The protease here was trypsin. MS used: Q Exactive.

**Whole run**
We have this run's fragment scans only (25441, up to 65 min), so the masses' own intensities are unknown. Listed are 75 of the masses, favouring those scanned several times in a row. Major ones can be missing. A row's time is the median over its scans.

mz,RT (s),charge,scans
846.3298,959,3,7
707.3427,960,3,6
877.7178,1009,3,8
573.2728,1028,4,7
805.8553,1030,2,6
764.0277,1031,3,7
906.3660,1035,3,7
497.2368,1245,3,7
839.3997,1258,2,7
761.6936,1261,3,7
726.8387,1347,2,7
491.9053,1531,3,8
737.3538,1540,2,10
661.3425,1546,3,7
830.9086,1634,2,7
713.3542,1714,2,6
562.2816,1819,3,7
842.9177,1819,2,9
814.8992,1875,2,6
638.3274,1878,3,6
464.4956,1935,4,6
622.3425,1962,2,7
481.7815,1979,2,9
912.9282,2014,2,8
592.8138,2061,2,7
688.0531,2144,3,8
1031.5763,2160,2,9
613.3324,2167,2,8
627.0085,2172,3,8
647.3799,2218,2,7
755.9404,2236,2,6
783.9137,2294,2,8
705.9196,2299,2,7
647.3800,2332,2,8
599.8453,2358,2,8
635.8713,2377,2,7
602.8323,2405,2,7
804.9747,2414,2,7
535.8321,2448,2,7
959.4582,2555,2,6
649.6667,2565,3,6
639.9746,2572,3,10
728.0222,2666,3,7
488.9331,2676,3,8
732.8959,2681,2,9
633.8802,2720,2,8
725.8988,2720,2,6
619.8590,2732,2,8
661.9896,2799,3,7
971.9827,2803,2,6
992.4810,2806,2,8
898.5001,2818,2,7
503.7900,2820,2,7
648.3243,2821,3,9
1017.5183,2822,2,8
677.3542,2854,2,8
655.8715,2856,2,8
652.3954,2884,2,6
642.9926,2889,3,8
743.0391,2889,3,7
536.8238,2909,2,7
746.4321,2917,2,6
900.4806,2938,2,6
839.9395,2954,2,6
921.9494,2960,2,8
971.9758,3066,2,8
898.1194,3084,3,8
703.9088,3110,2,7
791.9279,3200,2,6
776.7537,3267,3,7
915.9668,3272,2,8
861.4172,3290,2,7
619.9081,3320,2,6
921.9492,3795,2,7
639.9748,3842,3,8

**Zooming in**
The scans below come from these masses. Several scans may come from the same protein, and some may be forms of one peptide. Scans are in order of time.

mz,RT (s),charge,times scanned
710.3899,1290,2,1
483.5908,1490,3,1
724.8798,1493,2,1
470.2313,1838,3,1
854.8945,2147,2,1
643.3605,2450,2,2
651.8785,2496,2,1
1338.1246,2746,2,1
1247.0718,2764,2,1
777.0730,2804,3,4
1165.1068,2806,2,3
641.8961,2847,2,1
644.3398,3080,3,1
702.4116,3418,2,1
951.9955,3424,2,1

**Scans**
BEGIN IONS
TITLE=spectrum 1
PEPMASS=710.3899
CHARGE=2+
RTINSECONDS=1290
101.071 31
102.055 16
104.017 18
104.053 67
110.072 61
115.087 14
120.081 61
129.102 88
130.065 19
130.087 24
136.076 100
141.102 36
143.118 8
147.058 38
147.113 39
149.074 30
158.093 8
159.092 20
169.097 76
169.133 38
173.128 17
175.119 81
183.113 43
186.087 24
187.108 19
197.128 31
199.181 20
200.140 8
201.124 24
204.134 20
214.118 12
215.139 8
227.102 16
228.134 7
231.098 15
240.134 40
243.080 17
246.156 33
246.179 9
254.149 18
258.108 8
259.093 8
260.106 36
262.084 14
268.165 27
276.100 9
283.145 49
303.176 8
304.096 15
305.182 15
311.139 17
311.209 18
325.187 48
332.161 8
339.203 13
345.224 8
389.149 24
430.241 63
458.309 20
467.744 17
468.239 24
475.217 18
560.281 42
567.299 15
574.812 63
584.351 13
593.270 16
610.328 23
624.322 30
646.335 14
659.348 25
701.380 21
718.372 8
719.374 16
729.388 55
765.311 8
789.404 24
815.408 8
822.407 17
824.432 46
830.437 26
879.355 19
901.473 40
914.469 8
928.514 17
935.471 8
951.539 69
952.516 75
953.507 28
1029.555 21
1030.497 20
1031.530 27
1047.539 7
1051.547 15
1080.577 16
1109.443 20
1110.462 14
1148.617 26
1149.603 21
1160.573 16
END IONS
Ions assigned:
ion	m/z
y1	175.119
y4	430.241
y5	567.299
y6	624.322
y8	824.432
y11	1148.617
y11(2+)	574.812
y12(2+)	610.328
b2	201.124
y1-NH3	158.093
y9-NH3	935.471
y9-H2O(2+)	467.744
y9-NH3(2+)	468.239
b2-H2O	183.113
b3-H2O	254.149
a2	173.128
prec-H2O(2+)	701.380
int(APV)	268.165
int(PVQ)	325.187
imm. Q	101.071
imm. H	110.072
Top candidate: LSAPVQLSGHPASR
Reliability: 0.99
Also possible: none found
Likely interfering peptide: APAVEPAAQPALGAR (2+), giving b2 169.097, b3 240.134, y2 246.156, y3 303.176, b4 339.203, y6 584.351, y10 951.539, y11 1080.577

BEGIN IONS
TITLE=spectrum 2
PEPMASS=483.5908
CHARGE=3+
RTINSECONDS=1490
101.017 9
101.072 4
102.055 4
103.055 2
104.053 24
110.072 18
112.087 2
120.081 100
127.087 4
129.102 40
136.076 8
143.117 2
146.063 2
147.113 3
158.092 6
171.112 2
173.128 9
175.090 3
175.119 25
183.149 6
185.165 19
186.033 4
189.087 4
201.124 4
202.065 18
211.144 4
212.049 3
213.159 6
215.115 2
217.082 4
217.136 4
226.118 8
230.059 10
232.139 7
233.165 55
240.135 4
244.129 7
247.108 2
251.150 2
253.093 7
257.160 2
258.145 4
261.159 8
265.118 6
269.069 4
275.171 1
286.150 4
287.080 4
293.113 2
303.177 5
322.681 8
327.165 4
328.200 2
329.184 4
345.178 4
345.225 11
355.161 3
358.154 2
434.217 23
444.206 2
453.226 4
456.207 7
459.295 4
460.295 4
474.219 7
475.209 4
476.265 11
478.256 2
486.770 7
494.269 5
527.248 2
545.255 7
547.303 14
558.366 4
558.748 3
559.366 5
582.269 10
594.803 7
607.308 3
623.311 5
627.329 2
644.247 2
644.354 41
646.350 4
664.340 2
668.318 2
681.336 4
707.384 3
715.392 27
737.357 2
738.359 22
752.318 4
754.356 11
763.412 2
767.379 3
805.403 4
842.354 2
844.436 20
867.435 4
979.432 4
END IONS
Ions assigned:
ion	m/z
y1	175.119
y2	303.177
y3	434.217
y4	547.303
y5	644.354
y5(2+)	322.681
y6	715.392
y7	844.436
y8(2+)	486.770
y10(2+)	594.803
b2	261.159
b7	805.403
y1-NH3	158.092
y2-NH3	286.150
y5-NH3	627.329
y8-NH3(2+)	478.256
a2	233.165
int(PL-CO)	183.149
int(TD-CO)	189.087
int(PL)	211.144
int(TD)	217.082
int(KE-H2O)	240.135
int(DK)	244.129
int(KE)	258.145
int(TDK-H2O)	327.165
int(KEA)	329.184
int(TDK)	345.178
int(DKEA)	444.206
int(TDKE)	474.219
imm. Q	101.072
imm. E	102.055
imm. M	104.053
imm. R-NH3	112.087
imm. F	120.081
Top candidate: FITDKEAPLMQR
Reliability: 0.99
Also possible: none found

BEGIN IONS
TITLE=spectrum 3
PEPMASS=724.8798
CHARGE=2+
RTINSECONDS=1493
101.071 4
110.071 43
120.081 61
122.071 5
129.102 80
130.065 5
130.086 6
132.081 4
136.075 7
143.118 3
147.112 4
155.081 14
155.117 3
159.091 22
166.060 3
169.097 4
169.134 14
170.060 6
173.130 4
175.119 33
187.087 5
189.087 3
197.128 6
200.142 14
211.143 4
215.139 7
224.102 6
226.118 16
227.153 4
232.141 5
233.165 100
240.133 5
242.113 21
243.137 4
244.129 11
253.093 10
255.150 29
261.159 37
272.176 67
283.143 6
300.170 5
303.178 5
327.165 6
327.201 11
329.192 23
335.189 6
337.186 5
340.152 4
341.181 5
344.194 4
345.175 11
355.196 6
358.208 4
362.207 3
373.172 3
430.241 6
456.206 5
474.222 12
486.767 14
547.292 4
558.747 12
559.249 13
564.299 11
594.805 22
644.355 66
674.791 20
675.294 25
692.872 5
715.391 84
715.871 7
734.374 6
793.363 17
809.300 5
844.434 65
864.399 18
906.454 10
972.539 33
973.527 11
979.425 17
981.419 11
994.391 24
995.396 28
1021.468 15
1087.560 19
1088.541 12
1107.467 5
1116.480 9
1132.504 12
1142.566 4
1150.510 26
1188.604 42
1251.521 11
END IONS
The same neutral mass as scan 2, in a different charge state and at about the same time. Shared peaks include that scan's b2, y1, y2, y5, y6, y7, y8(2+) and y10(2+).
Ions assigned:
ion	m/z
y1	175.119
y2	303.178
y5	644.355
y6	715.391
y7	844.434
y8(2+)	486.767
y9	1087.560
y10	1188.604
y10(2+)	594.805
b2	261.159
b3	362.207
b6	734.374
b3-H2O	344.194
a2	233.165
prec-H2O(2+)	715.871
int(AP)	169.097
int(IT-H2O)	197.128
int(PL)	211.143
int(IT)	215.139
int(DK)	244.129
int(TDK-H2O)	327.165
int(TDK)	345.175
int(DKE)	373.172
int(TDKE)	474.222
imm. Q	101.071
imm. F	120.081
Top candidate: FITDKEAPLMQR
Reliability: 0.99
Also possible: none found

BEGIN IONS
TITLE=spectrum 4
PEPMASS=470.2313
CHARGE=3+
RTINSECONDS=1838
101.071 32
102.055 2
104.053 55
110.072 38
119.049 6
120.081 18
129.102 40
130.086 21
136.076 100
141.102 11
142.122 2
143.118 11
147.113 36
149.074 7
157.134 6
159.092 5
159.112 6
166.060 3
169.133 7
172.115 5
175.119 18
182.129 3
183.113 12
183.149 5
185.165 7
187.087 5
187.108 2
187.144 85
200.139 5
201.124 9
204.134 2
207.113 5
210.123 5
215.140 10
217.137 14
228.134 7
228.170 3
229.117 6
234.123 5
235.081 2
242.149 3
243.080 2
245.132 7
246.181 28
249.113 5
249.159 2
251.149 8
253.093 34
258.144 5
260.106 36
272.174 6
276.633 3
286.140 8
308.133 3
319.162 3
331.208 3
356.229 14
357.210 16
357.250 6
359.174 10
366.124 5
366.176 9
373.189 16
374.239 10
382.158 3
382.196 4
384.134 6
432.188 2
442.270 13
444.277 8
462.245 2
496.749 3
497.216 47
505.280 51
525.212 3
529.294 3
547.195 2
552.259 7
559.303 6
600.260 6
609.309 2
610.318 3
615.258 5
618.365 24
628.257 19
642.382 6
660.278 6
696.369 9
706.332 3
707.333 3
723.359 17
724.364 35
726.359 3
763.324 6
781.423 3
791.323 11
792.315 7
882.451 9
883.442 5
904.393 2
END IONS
Ions assigned:
ion	m/z
y1	147.113
y2	246.181
y3	374.239
y4	505.280
y5	618.365
y6	781.423
b2	245.132
b4	497.216
b4(2+)	249.113
b5	628.257
b6	791.323
y1-H2O	129.102
y1-NH3	130.086
y2-H2O	228.170
y3-H2O	356.229
y3-NH3	357.210
a2	217.137
a5	600.260
a6	763.324
int(QV-CO)	200.139
int(QV)	228.134
int(IH)	251.149
int(HD)	253.093
int(MQ)	260.106
int(MQV)	359.174
int(IHD)	366.176
int(LMQ)	373.189
int(HDM)	384.134
int(HDMY)	547.195
imm. Q	101.071
imm. M	104.053
imm. H	110.072
imm. Y	136.076
Top candidate: MIHDMYLMQVK
Reliability: 0.99
Also possible: none found

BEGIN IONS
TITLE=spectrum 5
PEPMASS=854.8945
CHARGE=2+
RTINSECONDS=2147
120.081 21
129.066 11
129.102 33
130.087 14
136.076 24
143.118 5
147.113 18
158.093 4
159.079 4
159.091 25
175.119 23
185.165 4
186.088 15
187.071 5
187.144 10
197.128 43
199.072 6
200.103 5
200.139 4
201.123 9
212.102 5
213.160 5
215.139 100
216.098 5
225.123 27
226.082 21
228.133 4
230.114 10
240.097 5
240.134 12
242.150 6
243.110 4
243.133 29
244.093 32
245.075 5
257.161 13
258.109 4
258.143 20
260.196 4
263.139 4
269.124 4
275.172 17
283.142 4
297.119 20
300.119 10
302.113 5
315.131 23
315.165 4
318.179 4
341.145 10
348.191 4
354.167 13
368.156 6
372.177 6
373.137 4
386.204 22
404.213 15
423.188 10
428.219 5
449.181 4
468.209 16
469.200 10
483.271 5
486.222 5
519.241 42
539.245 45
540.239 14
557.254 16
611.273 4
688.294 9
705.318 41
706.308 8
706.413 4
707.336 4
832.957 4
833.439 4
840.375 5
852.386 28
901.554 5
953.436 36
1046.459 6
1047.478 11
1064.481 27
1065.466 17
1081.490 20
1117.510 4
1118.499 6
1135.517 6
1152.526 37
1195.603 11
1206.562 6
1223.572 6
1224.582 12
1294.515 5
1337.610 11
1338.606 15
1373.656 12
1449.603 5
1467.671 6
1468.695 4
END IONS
Ions assigned: -
Top candidate: no reliable match

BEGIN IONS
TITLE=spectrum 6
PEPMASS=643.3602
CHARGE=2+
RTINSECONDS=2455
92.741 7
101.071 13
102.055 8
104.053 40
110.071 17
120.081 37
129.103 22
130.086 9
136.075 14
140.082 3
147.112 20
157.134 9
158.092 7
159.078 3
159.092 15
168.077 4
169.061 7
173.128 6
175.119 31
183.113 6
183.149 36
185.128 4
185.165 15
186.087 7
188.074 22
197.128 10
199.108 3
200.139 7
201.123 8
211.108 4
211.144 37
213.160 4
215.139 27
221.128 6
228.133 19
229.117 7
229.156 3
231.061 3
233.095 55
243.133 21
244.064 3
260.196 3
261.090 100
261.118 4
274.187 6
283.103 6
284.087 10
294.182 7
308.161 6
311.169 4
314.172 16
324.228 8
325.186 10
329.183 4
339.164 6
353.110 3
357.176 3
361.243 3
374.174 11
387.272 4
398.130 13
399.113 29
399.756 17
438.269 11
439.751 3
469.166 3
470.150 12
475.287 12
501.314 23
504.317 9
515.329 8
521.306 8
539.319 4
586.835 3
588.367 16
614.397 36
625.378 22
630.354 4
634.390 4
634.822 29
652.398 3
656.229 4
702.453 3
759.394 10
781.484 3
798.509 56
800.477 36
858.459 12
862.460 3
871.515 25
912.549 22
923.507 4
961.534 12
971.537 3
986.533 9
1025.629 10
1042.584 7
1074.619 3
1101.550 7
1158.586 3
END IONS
Ions assigned:
ion	m/z
y1	147.112
y2	260.196
y3	361.243
y4	475.287
y5	588.367
y7	798.509
y7(2+)	399.756
y8	912.549
y9	1025.629
b2	261.090
b3	374.174
y1-H2O	129.103
y1-NH3	130.086
y7-NH3	781.484
y9-H2O(2+)	504.317
a2	233.095
int(LNT-H2O)	311.169
int(PIL)	324.228
int(INP)	325.186
int(LNT)	329.183
int(EIN-H2O)	339.164
int(EIN)	357.176
int(INPI)	438.269
int(PILNT)	539.319
int(PILNTI)	652.398
imm. E	102.055
imm. M	104.053
Top candidate: MEINPILNTIK
Reliability: 0.99
Also possible: none found
Likely interfering peptide: LEALVEDLVQR (2+), giving y1 175.119, b2 243.133, b3 314.172, y4 515.329, y5 630.354, y6 759.394, y9 1042.584

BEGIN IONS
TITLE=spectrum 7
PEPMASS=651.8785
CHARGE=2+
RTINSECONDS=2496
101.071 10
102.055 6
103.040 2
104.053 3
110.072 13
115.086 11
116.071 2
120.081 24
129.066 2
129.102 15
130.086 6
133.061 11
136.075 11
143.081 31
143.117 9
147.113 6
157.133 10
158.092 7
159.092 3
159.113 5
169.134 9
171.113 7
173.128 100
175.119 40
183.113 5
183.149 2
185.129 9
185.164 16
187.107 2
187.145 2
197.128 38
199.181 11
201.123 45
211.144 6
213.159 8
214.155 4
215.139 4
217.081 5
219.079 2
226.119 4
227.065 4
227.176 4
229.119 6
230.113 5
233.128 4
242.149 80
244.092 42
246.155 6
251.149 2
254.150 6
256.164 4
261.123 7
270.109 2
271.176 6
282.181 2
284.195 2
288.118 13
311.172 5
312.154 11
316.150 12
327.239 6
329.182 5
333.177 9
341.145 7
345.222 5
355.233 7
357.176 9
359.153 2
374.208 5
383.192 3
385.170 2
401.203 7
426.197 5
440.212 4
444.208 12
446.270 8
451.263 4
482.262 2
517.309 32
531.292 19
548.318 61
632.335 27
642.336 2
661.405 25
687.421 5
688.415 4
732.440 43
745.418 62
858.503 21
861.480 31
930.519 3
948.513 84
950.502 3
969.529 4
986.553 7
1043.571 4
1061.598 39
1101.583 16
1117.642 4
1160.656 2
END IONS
Ions assigned:
ion	m/z
y1	175.119
y3	451.263
y4	548.318
y5	661.405
y6	732.440
y7	861.480
y8	948.513
y9	1061.598
y10	1160.656
b2	143.081
b3	242.149
b4	355.233
y1-NH3	158.092
y2-NH3	271.176
y4-NH3	531.292
a2	115.086
a3	214.155
a4	327.239
int(SEA-H2O)	270.109
int(ALP)	282.181
int(AVL)	284.195
int(SEA)	288.118
int(LPY)	374.208
int(LSEA)	401.203
imm. E	102.055
imm. Y	136.075
Top candidate: AAVLSEALPYIR
Reliability: 0.90
Also possible: none found

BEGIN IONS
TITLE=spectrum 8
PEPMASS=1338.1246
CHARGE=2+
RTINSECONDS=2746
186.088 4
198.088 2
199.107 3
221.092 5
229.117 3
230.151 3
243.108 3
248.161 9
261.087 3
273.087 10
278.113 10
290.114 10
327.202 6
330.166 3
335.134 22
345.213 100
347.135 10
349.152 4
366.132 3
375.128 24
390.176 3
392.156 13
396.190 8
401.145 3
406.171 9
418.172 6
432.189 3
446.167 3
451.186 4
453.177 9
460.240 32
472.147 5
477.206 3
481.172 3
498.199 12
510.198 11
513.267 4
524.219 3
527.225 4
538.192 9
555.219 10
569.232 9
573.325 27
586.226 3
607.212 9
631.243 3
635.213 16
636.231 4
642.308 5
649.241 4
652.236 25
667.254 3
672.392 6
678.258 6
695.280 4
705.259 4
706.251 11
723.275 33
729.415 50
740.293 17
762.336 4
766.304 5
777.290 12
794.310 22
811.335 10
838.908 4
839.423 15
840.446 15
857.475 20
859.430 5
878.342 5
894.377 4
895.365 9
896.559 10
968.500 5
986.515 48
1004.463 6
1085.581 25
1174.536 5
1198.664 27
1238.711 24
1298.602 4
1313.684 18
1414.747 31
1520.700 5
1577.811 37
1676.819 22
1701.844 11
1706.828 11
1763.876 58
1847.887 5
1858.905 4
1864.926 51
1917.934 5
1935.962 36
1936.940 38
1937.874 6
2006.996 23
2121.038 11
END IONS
Ions assigned:
ion	m/z
y2	248.161
y3	345.213
y4	460.240
y5	573.325
y6	672.392
y7	729.415
y8	857.475
y9	986.515
y10	1085.581
y11	1198.664
y12	1313.684
y13	1414.747
y14	1577.811
y15	1706.828
y16	1763.876
y17	1864.926
y18	1935.962
y19	2006.996
y20	2121.038
b3	335.134
b4	392.156
b5	555.219
b7	740.293
b8	811.335
y2-H2O	230.151
y3-H2O	327.202
y8-NH3	840.446
y17-NH3	1847.887
y18-H2O	1917.934
b4-NH3	375.128
b5-NH3	538.192
b6-NH3	652.236
b7-NH3	723.275
b8-NH3	794.310
b9-H2O	894.377
b9-NH3	895.365
a5	527.225
int(NA)	186.088
int(PT)	199.107
int(YG)	221.092
int(DL)	229.117
int(NY)	278.113
int(TDL)	330.166
int(YNA)	349.152
int(GYNA)	406.171
int(NYGY)	498.199
Top candidate: GNYGYNAATGEYTDLVEQGVLDPTK
Reliability: 0.98
Also possible: none found

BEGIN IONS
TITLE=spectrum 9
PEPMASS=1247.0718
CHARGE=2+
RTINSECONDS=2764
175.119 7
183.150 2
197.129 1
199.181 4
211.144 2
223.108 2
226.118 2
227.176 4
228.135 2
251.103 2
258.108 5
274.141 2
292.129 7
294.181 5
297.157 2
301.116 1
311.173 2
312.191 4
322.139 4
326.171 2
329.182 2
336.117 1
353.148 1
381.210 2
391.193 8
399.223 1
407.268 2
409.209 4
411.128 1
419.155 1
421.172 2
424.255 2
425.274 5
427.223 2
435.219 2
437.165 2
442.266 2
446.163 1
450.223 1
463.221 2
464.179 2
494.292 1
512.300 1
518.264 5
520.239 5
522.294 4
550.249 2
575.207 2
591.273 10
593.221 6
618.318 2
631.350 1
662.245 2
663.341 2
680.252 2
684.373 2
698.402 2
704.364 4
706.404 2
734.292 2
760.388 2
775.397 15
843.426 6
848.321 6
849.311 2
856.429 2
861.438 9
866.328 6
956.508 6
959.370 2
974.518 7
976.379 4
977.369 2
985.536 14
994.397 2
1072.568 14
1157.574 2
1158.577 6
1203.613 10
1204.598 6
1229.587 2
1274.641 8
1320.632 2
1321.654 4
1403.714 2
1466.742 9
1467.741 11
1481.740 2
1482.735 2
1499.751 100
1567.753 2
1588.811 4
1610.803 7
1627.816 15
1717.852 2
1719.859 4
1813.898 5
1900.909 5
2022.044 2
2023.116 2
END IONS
Ions assigned:
ion	m/z
y1	175.119
y3	391.193
y4	520.239
y5	591.273
y6	704.364
y7	775.397
y9	985.536
y10	1072.568
y11	1203.613
y12	1274.641
y14	1499.751
y15	1627.816
y16	1813.898
y17	1900.909
b3	336.117
b4	464.179
b5	593.221
b6	680.252
b7	866.328
b8	994.397
y14-H2O	1481.740
y14-NH3	1482.735
y15-NH3	1610.803
b4-H2O	446.163
b5-H2O	575.207
b6-H2O	662.245
b7-H2O	848.321
b7-NH3	849.311
b8-H2O	976.379
b8-NH3	977.369
int(PI-CO)	183.150
int(PI)	211.144
int(QP)	226.118
int(QE)	258.108
int(YQ)	292.129
int(PQA)	297.157
int(YQE)	421.172
Top candidate: GDYQESWQPQAMSPIALAESER
Reliability: 0.99
Also possible: none found

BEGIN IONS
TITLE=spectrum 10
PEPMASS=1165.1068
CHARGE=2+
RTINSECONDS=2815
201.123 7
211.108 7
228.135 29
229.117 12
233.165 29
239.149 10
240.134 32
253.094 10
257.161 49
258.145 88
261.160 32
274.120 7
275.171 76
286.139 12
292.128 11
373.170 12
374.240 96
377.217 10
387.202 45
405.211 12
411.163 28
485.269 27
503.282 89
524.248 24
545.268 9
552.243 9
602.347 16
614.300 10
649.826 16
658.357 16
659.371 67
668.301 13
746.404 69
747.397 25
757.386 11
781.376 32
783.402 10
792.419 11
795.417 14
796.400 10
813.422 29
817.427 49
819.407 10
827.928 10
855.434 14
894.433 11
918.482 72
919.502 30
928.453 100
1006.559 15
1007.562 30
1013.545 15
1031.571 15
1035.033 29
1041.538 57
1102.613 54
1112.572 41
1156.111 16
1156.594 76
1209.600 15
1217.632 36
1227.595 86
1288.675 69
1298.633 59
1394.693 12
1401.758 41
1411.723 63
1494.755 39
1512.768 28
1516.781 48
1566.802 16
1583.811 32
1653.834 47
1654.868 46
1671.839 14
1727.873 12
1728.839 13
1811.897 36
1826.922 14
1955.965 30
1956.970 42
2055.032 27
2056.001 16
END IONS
Ions assigned:
ion	m/z
y2	275.171
y3	374.240
y4	503.282
y5	602.347
y6	659.371
y7	746.404
y8	817.427
y9	918.482
y10	1031.571
y11	1102.613
y12	1217.632
y13	1288.675
y14	1401.758
y15	1516.781
y16	1653.834
y18	1811.897
y21(2+)	1035.033
b2	261.160
b4	405.211
b8	813.422
b9	928.453
b10	1041.538
b11	1112.572
b12	1227.595
b12(2+)	614.300
b13	1298.633
b13(2+)	649.826
b14	1411.723
b15	1512.768
b16	1583.811
b16(2+)	792.419
b18	1727.873
b19	1826.922
b20	1955.965
b21	2055.032
y2-H2O	257.161
y2-NH3	258.145
y4-H2O	485.269
y10-H2O	1013.545
b4-H2O	387.202
b7-H2O	658.357
b8-H2O	795.417
b12-H2O	1209.600
b15-H2O	1494.755
b16-H2O(2+)	783.402
b18-H2O(2+)	855.434
a2	233.165
a4	377.217
prec-H2O(2+)	1156.111
prec-NH3(2+)	1156.594
int(SI)	201.123
int(VQ)	228.135
int(DI)	229.117
int(HD)	253.094
int(FGS-H2O)	274.120
int(GVE)	286.139
int(FGS)	292.128
int(SGVE)	373.170
int(GTHD)	411.163
b20 iso1	1956.970
Top candidate: LFGSIGTHDIADALTASGVEVQK
Reliability: 0.99
Also possible: none found

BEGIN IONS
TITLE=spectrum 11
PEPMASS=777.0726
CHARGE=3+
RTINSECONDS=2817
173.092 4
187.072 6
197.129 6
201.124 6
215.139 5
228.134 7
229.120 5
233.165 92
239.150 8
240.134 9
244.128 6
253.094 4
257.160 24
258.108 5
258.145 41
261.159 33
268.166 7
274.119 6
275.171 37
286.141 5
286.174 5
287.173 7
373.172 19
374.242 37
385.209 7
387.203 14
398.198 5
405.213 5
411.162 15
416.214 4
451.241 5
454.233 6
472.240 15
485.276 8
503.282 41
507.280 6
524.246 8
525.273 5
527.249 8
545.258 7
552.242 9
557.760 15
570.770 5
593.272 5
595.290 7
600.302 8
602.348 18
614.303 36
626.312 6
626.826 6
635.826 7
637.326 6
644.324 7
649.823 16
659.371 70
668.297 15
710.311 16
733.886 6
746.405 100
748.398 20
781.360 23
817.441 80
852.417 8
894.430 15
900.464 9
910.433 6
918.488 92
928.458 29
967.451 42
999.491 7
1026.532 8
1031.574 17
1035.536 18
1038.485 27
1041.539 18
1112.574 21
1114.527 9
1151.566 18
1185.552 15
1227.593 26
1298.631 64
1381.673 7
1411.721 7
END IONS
The same neutral mass as scan 10, in a different charge state and at about the same time. Shared peaks include that scan's y3, y4, y5, y6, y7, y8, y9 and y10.
Ions assigned:
ion	m/z
y2	275.171
y3	374.242
y4	503.282
y5	602.348
y6	659.371
y7	746.405
y8	817.441
y9	918.488
y10	1031.574
b2	261.159
b4	405.213
b9	928.458
b10	1041.539
b11	1112.574
b12	1227.593
b12(2+)	614.303
b13	1298.631
b13(2+)	649.823
b14	1411.721
y2-H2O	257.160
y2-NH3	258.145
y4-H2O	485.276
y10-H2O(2+)	507.280
b4-H2O	387.203
b9-H2O	910.433
a2	233.165
int(TA)	173.092
int(AD)	187.072
int(LT-H2O)	197.129
int(SI)	201.124
int(LT)	215.139
int(VQ)	228.134
int(DI)	229.120
int(SGV)	244.128
int(HD)	253.094
int(ADA)	258.108
int(ALT-H2O)	268.166
int(GVE)	286.141
int(ALT)	286.174
int(SGVE)	373.172
int(GVEV)	385.209
int(GTHD)	411.162
Top candidate: LFGSIGTHDIADALTASGVEVQK
Reliability: 0.99
Also possible: none found

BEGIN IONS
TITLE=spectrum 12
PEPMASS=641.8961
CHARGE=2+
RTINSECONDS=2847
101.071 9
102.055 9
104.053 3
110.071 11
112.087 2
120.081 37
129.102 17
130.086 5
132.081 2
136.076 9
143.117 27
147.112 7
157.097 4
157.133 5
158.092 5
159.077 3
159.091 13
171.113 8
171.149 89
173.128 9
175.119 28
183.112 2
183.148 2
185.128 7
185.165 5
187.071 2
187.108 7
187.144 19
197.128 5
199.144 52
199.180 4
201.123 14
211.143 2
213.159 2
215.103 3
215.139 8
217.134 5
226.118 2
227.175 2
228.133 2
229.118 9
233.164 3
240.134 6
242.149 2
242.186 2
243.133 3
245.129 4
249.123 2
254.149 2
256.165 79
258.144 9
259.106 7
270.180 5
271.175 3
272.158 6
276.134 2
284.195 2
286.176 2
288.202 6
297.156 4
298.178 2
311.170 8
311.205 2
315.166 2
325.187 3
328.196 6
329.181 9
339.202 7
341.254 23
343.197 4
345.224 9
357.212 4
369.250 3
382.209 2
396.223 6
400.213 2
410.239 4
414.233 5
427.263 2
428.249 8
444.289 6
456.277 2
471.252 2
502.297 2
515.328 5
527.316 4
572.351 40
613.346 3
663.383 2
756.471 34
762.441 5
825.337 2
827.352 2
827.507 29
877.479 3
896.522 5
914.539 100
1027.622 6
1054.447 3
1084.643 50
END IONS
Ions assigned:
ion	m/z
y1	175.119
y2	288.202
y3	345.224
y4	444.289
y5	515.328
y6	572.351
y8	756.471
y9	827.507
y10	914.539
y11	1027.622
y12	1084.643
b2	199.144
b3	256.165
b4	369.250
b5	456.277
b6	527.316
y1-NH3	158.092
y2-NH3	271.175
y3-NH3	328.196
y4-NH3	427.263
y10-H2O	896.522
a2	171.149
a4	341.254
int(VG-CO)	129.102
int(GI-CO)	143.117
int(VG)	157.097
int(AI-CO)	157.133
int(SA)	159.077
int(GI)	171.113
int(IS-CO)	173.128
int(IS-H2O)	183.112
int(AI)	185.128
int(IS)	201.123
int(GAV)	228.133
int(GIS-H2O)	240.134
int(IAG)	242.149
int(ISA-H2O)	254.149
int(GIS)	258.144
int(VGI)	270.180
int(ISA)	272.158
int(GISA)	329.181
int(SAIA)	343.197
int(VGIS)	357.212
imm. R-NH3	112.087
Top candidate: VVGISAIAGAVGLR
Reliability: 0.99
Also possible: none found

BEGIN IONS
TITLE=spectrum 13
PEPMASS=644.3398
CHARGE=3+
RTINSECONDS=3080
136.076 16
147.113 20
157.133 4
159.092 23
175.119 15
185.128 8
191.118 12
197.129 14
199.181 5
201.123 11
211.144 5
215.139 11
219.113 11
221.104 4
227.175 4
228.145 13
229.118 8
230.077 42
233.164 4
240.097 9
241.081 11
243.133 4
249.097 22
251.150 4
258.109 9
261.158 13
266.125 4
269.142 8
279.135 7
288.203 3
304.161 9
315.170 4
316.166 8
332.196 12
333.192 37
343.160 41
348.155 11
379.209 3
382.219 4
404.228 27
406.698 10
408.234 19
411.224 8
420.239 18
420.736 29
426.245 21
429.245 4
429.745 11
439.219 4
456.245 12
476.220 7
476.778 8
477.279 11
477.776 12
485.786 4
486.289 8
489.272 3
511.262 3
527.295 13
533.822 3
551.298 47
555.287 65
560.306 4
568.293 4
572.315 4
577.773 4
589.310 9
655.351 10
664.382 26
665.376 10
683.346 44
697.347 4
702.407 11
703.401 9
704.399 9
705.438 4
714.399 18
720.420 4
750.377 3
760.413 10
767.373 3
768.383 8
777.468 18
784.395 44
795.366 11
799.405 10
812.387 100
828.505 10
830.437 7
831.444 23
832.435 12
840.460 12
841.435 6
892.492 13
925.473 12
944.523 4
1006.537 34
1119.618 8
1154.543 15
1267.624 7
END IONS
Ions assigned:
ion	m/z
y1	147.113
y2	333.192
y3	404.228
y4	551.298
y5	664.382
y6	777.468
y7	892.492
y8	1006.537
y9	1119.618
y9(2+)	560.306
b2	228.145
b4	426.245
b5	555.287
b6	683.346
b7	812.387
b7(2+)	406.698
b8	925.473
b10	1154.543
b10(2+)	577.773
b11	1267.624
y2-NH3	316.166
b4-H2O	408.234
b5-H2O(2+)	269.142
b7-NH3	795.366
b9-H2O(2+)	511.262
a5	527.295
a6	655.351
a7	784.395
int(FA-CO)	191.118
int(LI-CO)	199.181
int(DL-CO)	201.123
int(EI-CO)	215.139
int(FA)	219.113
int(LI)	227.175
int(DL)	229.118
int(ND)	230.077
int(IF-CO)	233.164
int(EQ-H2O)	240.097
int(EI)	243.133
int(EQ)	258.109
int(IF)	261.158
int(IFA)	332.196
int(IND)	343.160
int(INDL)	456.245
int(DLIF)	489.272
imm. W	159.092
Top candidate: RAPTEQEINDLIFAWK
Reliability: 0.99
Also possible: none found

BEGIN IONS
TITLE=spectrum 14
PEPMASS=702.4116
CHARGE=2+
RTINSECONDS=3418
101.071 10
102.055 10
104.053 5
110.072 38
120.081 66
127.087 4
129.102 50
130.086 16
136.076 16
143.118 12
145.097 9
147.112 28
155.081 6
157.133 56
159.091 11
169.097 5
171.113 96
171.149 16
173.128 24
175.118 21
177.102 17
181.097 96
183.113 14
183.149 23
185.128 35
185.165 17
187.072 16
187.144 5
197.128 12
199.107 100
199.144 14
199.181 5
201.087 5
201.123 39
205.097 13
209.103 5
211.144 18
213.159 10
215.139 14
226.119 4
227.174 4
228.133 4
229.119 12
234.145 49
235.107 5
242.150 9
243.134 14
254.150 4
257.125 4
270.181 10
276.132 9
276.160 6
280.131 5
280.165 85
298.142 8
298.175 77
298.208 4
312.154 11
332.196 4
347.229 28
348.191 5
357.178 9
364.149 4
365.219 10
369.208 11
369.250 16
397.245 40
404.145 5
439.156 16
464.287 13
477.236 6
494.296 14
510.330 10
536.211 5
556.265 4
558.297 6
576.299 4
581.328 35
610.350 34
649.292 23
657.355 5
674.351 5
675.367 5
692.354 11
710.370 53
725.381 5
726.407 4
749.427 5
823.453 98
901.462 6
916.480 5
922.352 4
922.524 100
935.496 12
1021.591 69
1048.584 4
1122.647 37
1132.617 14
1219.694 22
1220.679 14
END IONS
Ions assigned:
ion	m/z
y1	147.112
y2	234.145
y3	347.229
y4	494.296
y5	581.328
y6	710.370
y7	823.453
y8	922.524
y9	1021.591
y10	1122.647
y11	1219.694
y11(2+)	610.350
b2	185.128
y1-H2O	129.102
y1-NH3	130.086
y6-H2O	692.354
b4-H2O	365.219
b5-H2O	464.287
a2	157.133
int(PTV-H2O)	280.165
int(PTV)	298.175
int(SFL)	348.191
int(ESF)	364.149
int(PTVV)	397.245
int(IESF)	477.236
int(PTVVI)	510.330
imm. E	102.055
imm. F	120.081
Top candidate: LAPTVVIESFLSK
Reliability: 0.99
Also possible: none found

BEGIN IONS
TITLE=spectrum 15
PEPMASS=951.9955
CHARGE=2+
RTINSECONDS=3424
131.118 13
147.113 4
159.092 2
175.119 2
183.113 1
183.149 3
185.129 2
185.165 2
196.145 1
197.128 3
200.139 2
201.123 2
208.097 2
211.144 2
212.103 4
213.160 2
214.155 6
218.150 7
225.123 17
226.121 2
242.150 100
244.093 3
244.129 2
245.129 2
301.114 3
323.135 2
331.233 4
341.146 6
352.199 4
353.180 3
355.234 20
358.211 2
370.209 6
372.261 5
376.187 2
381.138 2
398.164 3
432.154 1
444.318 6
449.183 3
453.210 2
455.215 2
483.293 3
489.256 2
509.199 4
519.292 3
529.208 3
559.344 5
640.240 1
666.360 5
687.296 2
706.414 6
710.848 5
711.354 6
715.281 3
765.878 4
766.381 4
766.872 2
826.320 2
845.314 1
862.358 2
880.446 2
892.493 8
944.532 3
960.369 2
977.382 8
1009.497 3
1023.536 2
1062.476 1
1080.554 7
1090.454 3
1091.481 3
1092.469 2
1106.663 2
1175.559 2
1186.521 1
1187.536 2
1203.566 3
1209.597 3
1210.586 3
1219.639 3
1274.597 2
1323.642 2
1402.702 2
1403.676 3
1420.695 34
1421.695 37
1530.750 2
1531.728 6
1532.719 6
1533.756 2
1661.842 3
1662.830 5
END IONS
Ions assigned:
ion	m/z
y1	147.113
y2	218.150
y3	331.233
y4	444.318
y5	559.344
y6	706.414
y7	892.493
y8	1023.536
y9	1080.554
y10	1209.597
y11	1323.642
y12	1420.695
y12(2+)	710.848
y14	1661.842
b2	242.150
b3	355.234
b4	483.293
b8	880.446
y2-H2O	200.139
y2-NH3	201.123
y12-NH3	1403.676
y13-H2O	1530.750
y13-NH3	1531.728
y13-H2O(2+)	765.878
b2-NH3	225.123
a2	214.155
int(LA)	185.129
int(PN)	212.103
int(NE)	244.093
int(NEG)	301.114
int(PNE-H2O)	323.135
int(PNE)	341.146
int(QIQ)	370.209
int(FDL)	376.187
int(PNEG)	398.164
int(NEGM)	432.154
int(WFD)	449.183
int(PNEGM)	529.208
imm. W	159.092
y12(2+) iso1	711.354
y13-H2O(2+) iso1	766.381
y12 iso1	1421.695
y13-NH3 iso1	1532.719
Top candidate: IQIQPNEGMWFDLLAK
Reliability: 0.99
Also possible: none found

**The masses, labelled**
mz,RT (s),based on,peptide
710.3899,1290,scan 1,LSAPVQLSGHPASR
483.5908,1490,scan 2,FITDKEAPLMQR
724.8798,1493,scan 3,FITDKEAPLMQR
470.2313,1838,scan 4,MIHDMYLMQVK
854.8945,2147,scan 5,no label
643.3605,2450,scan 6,MEINPILNTIK
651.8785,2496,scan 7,AAVLSEALPYIR
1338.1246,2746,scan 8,GNYGYNAATGEYTDLVEQGVLDPTK
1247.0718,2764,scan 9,GDYQESWQPQAMSPIALAESER
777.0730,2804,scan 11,LFGSIGTHDIADALTASGVEVQK
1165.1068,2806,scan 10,LFGSIGTHDIADALTASGVEVQK
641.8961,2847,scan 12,VVGISAIAGAVGLR
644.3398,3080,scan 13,RAPTEQEINDLIFAWK
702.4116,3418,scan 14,LAPTVVIESFLSK
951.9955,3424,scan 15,IQIQPNEGMWFDLLAK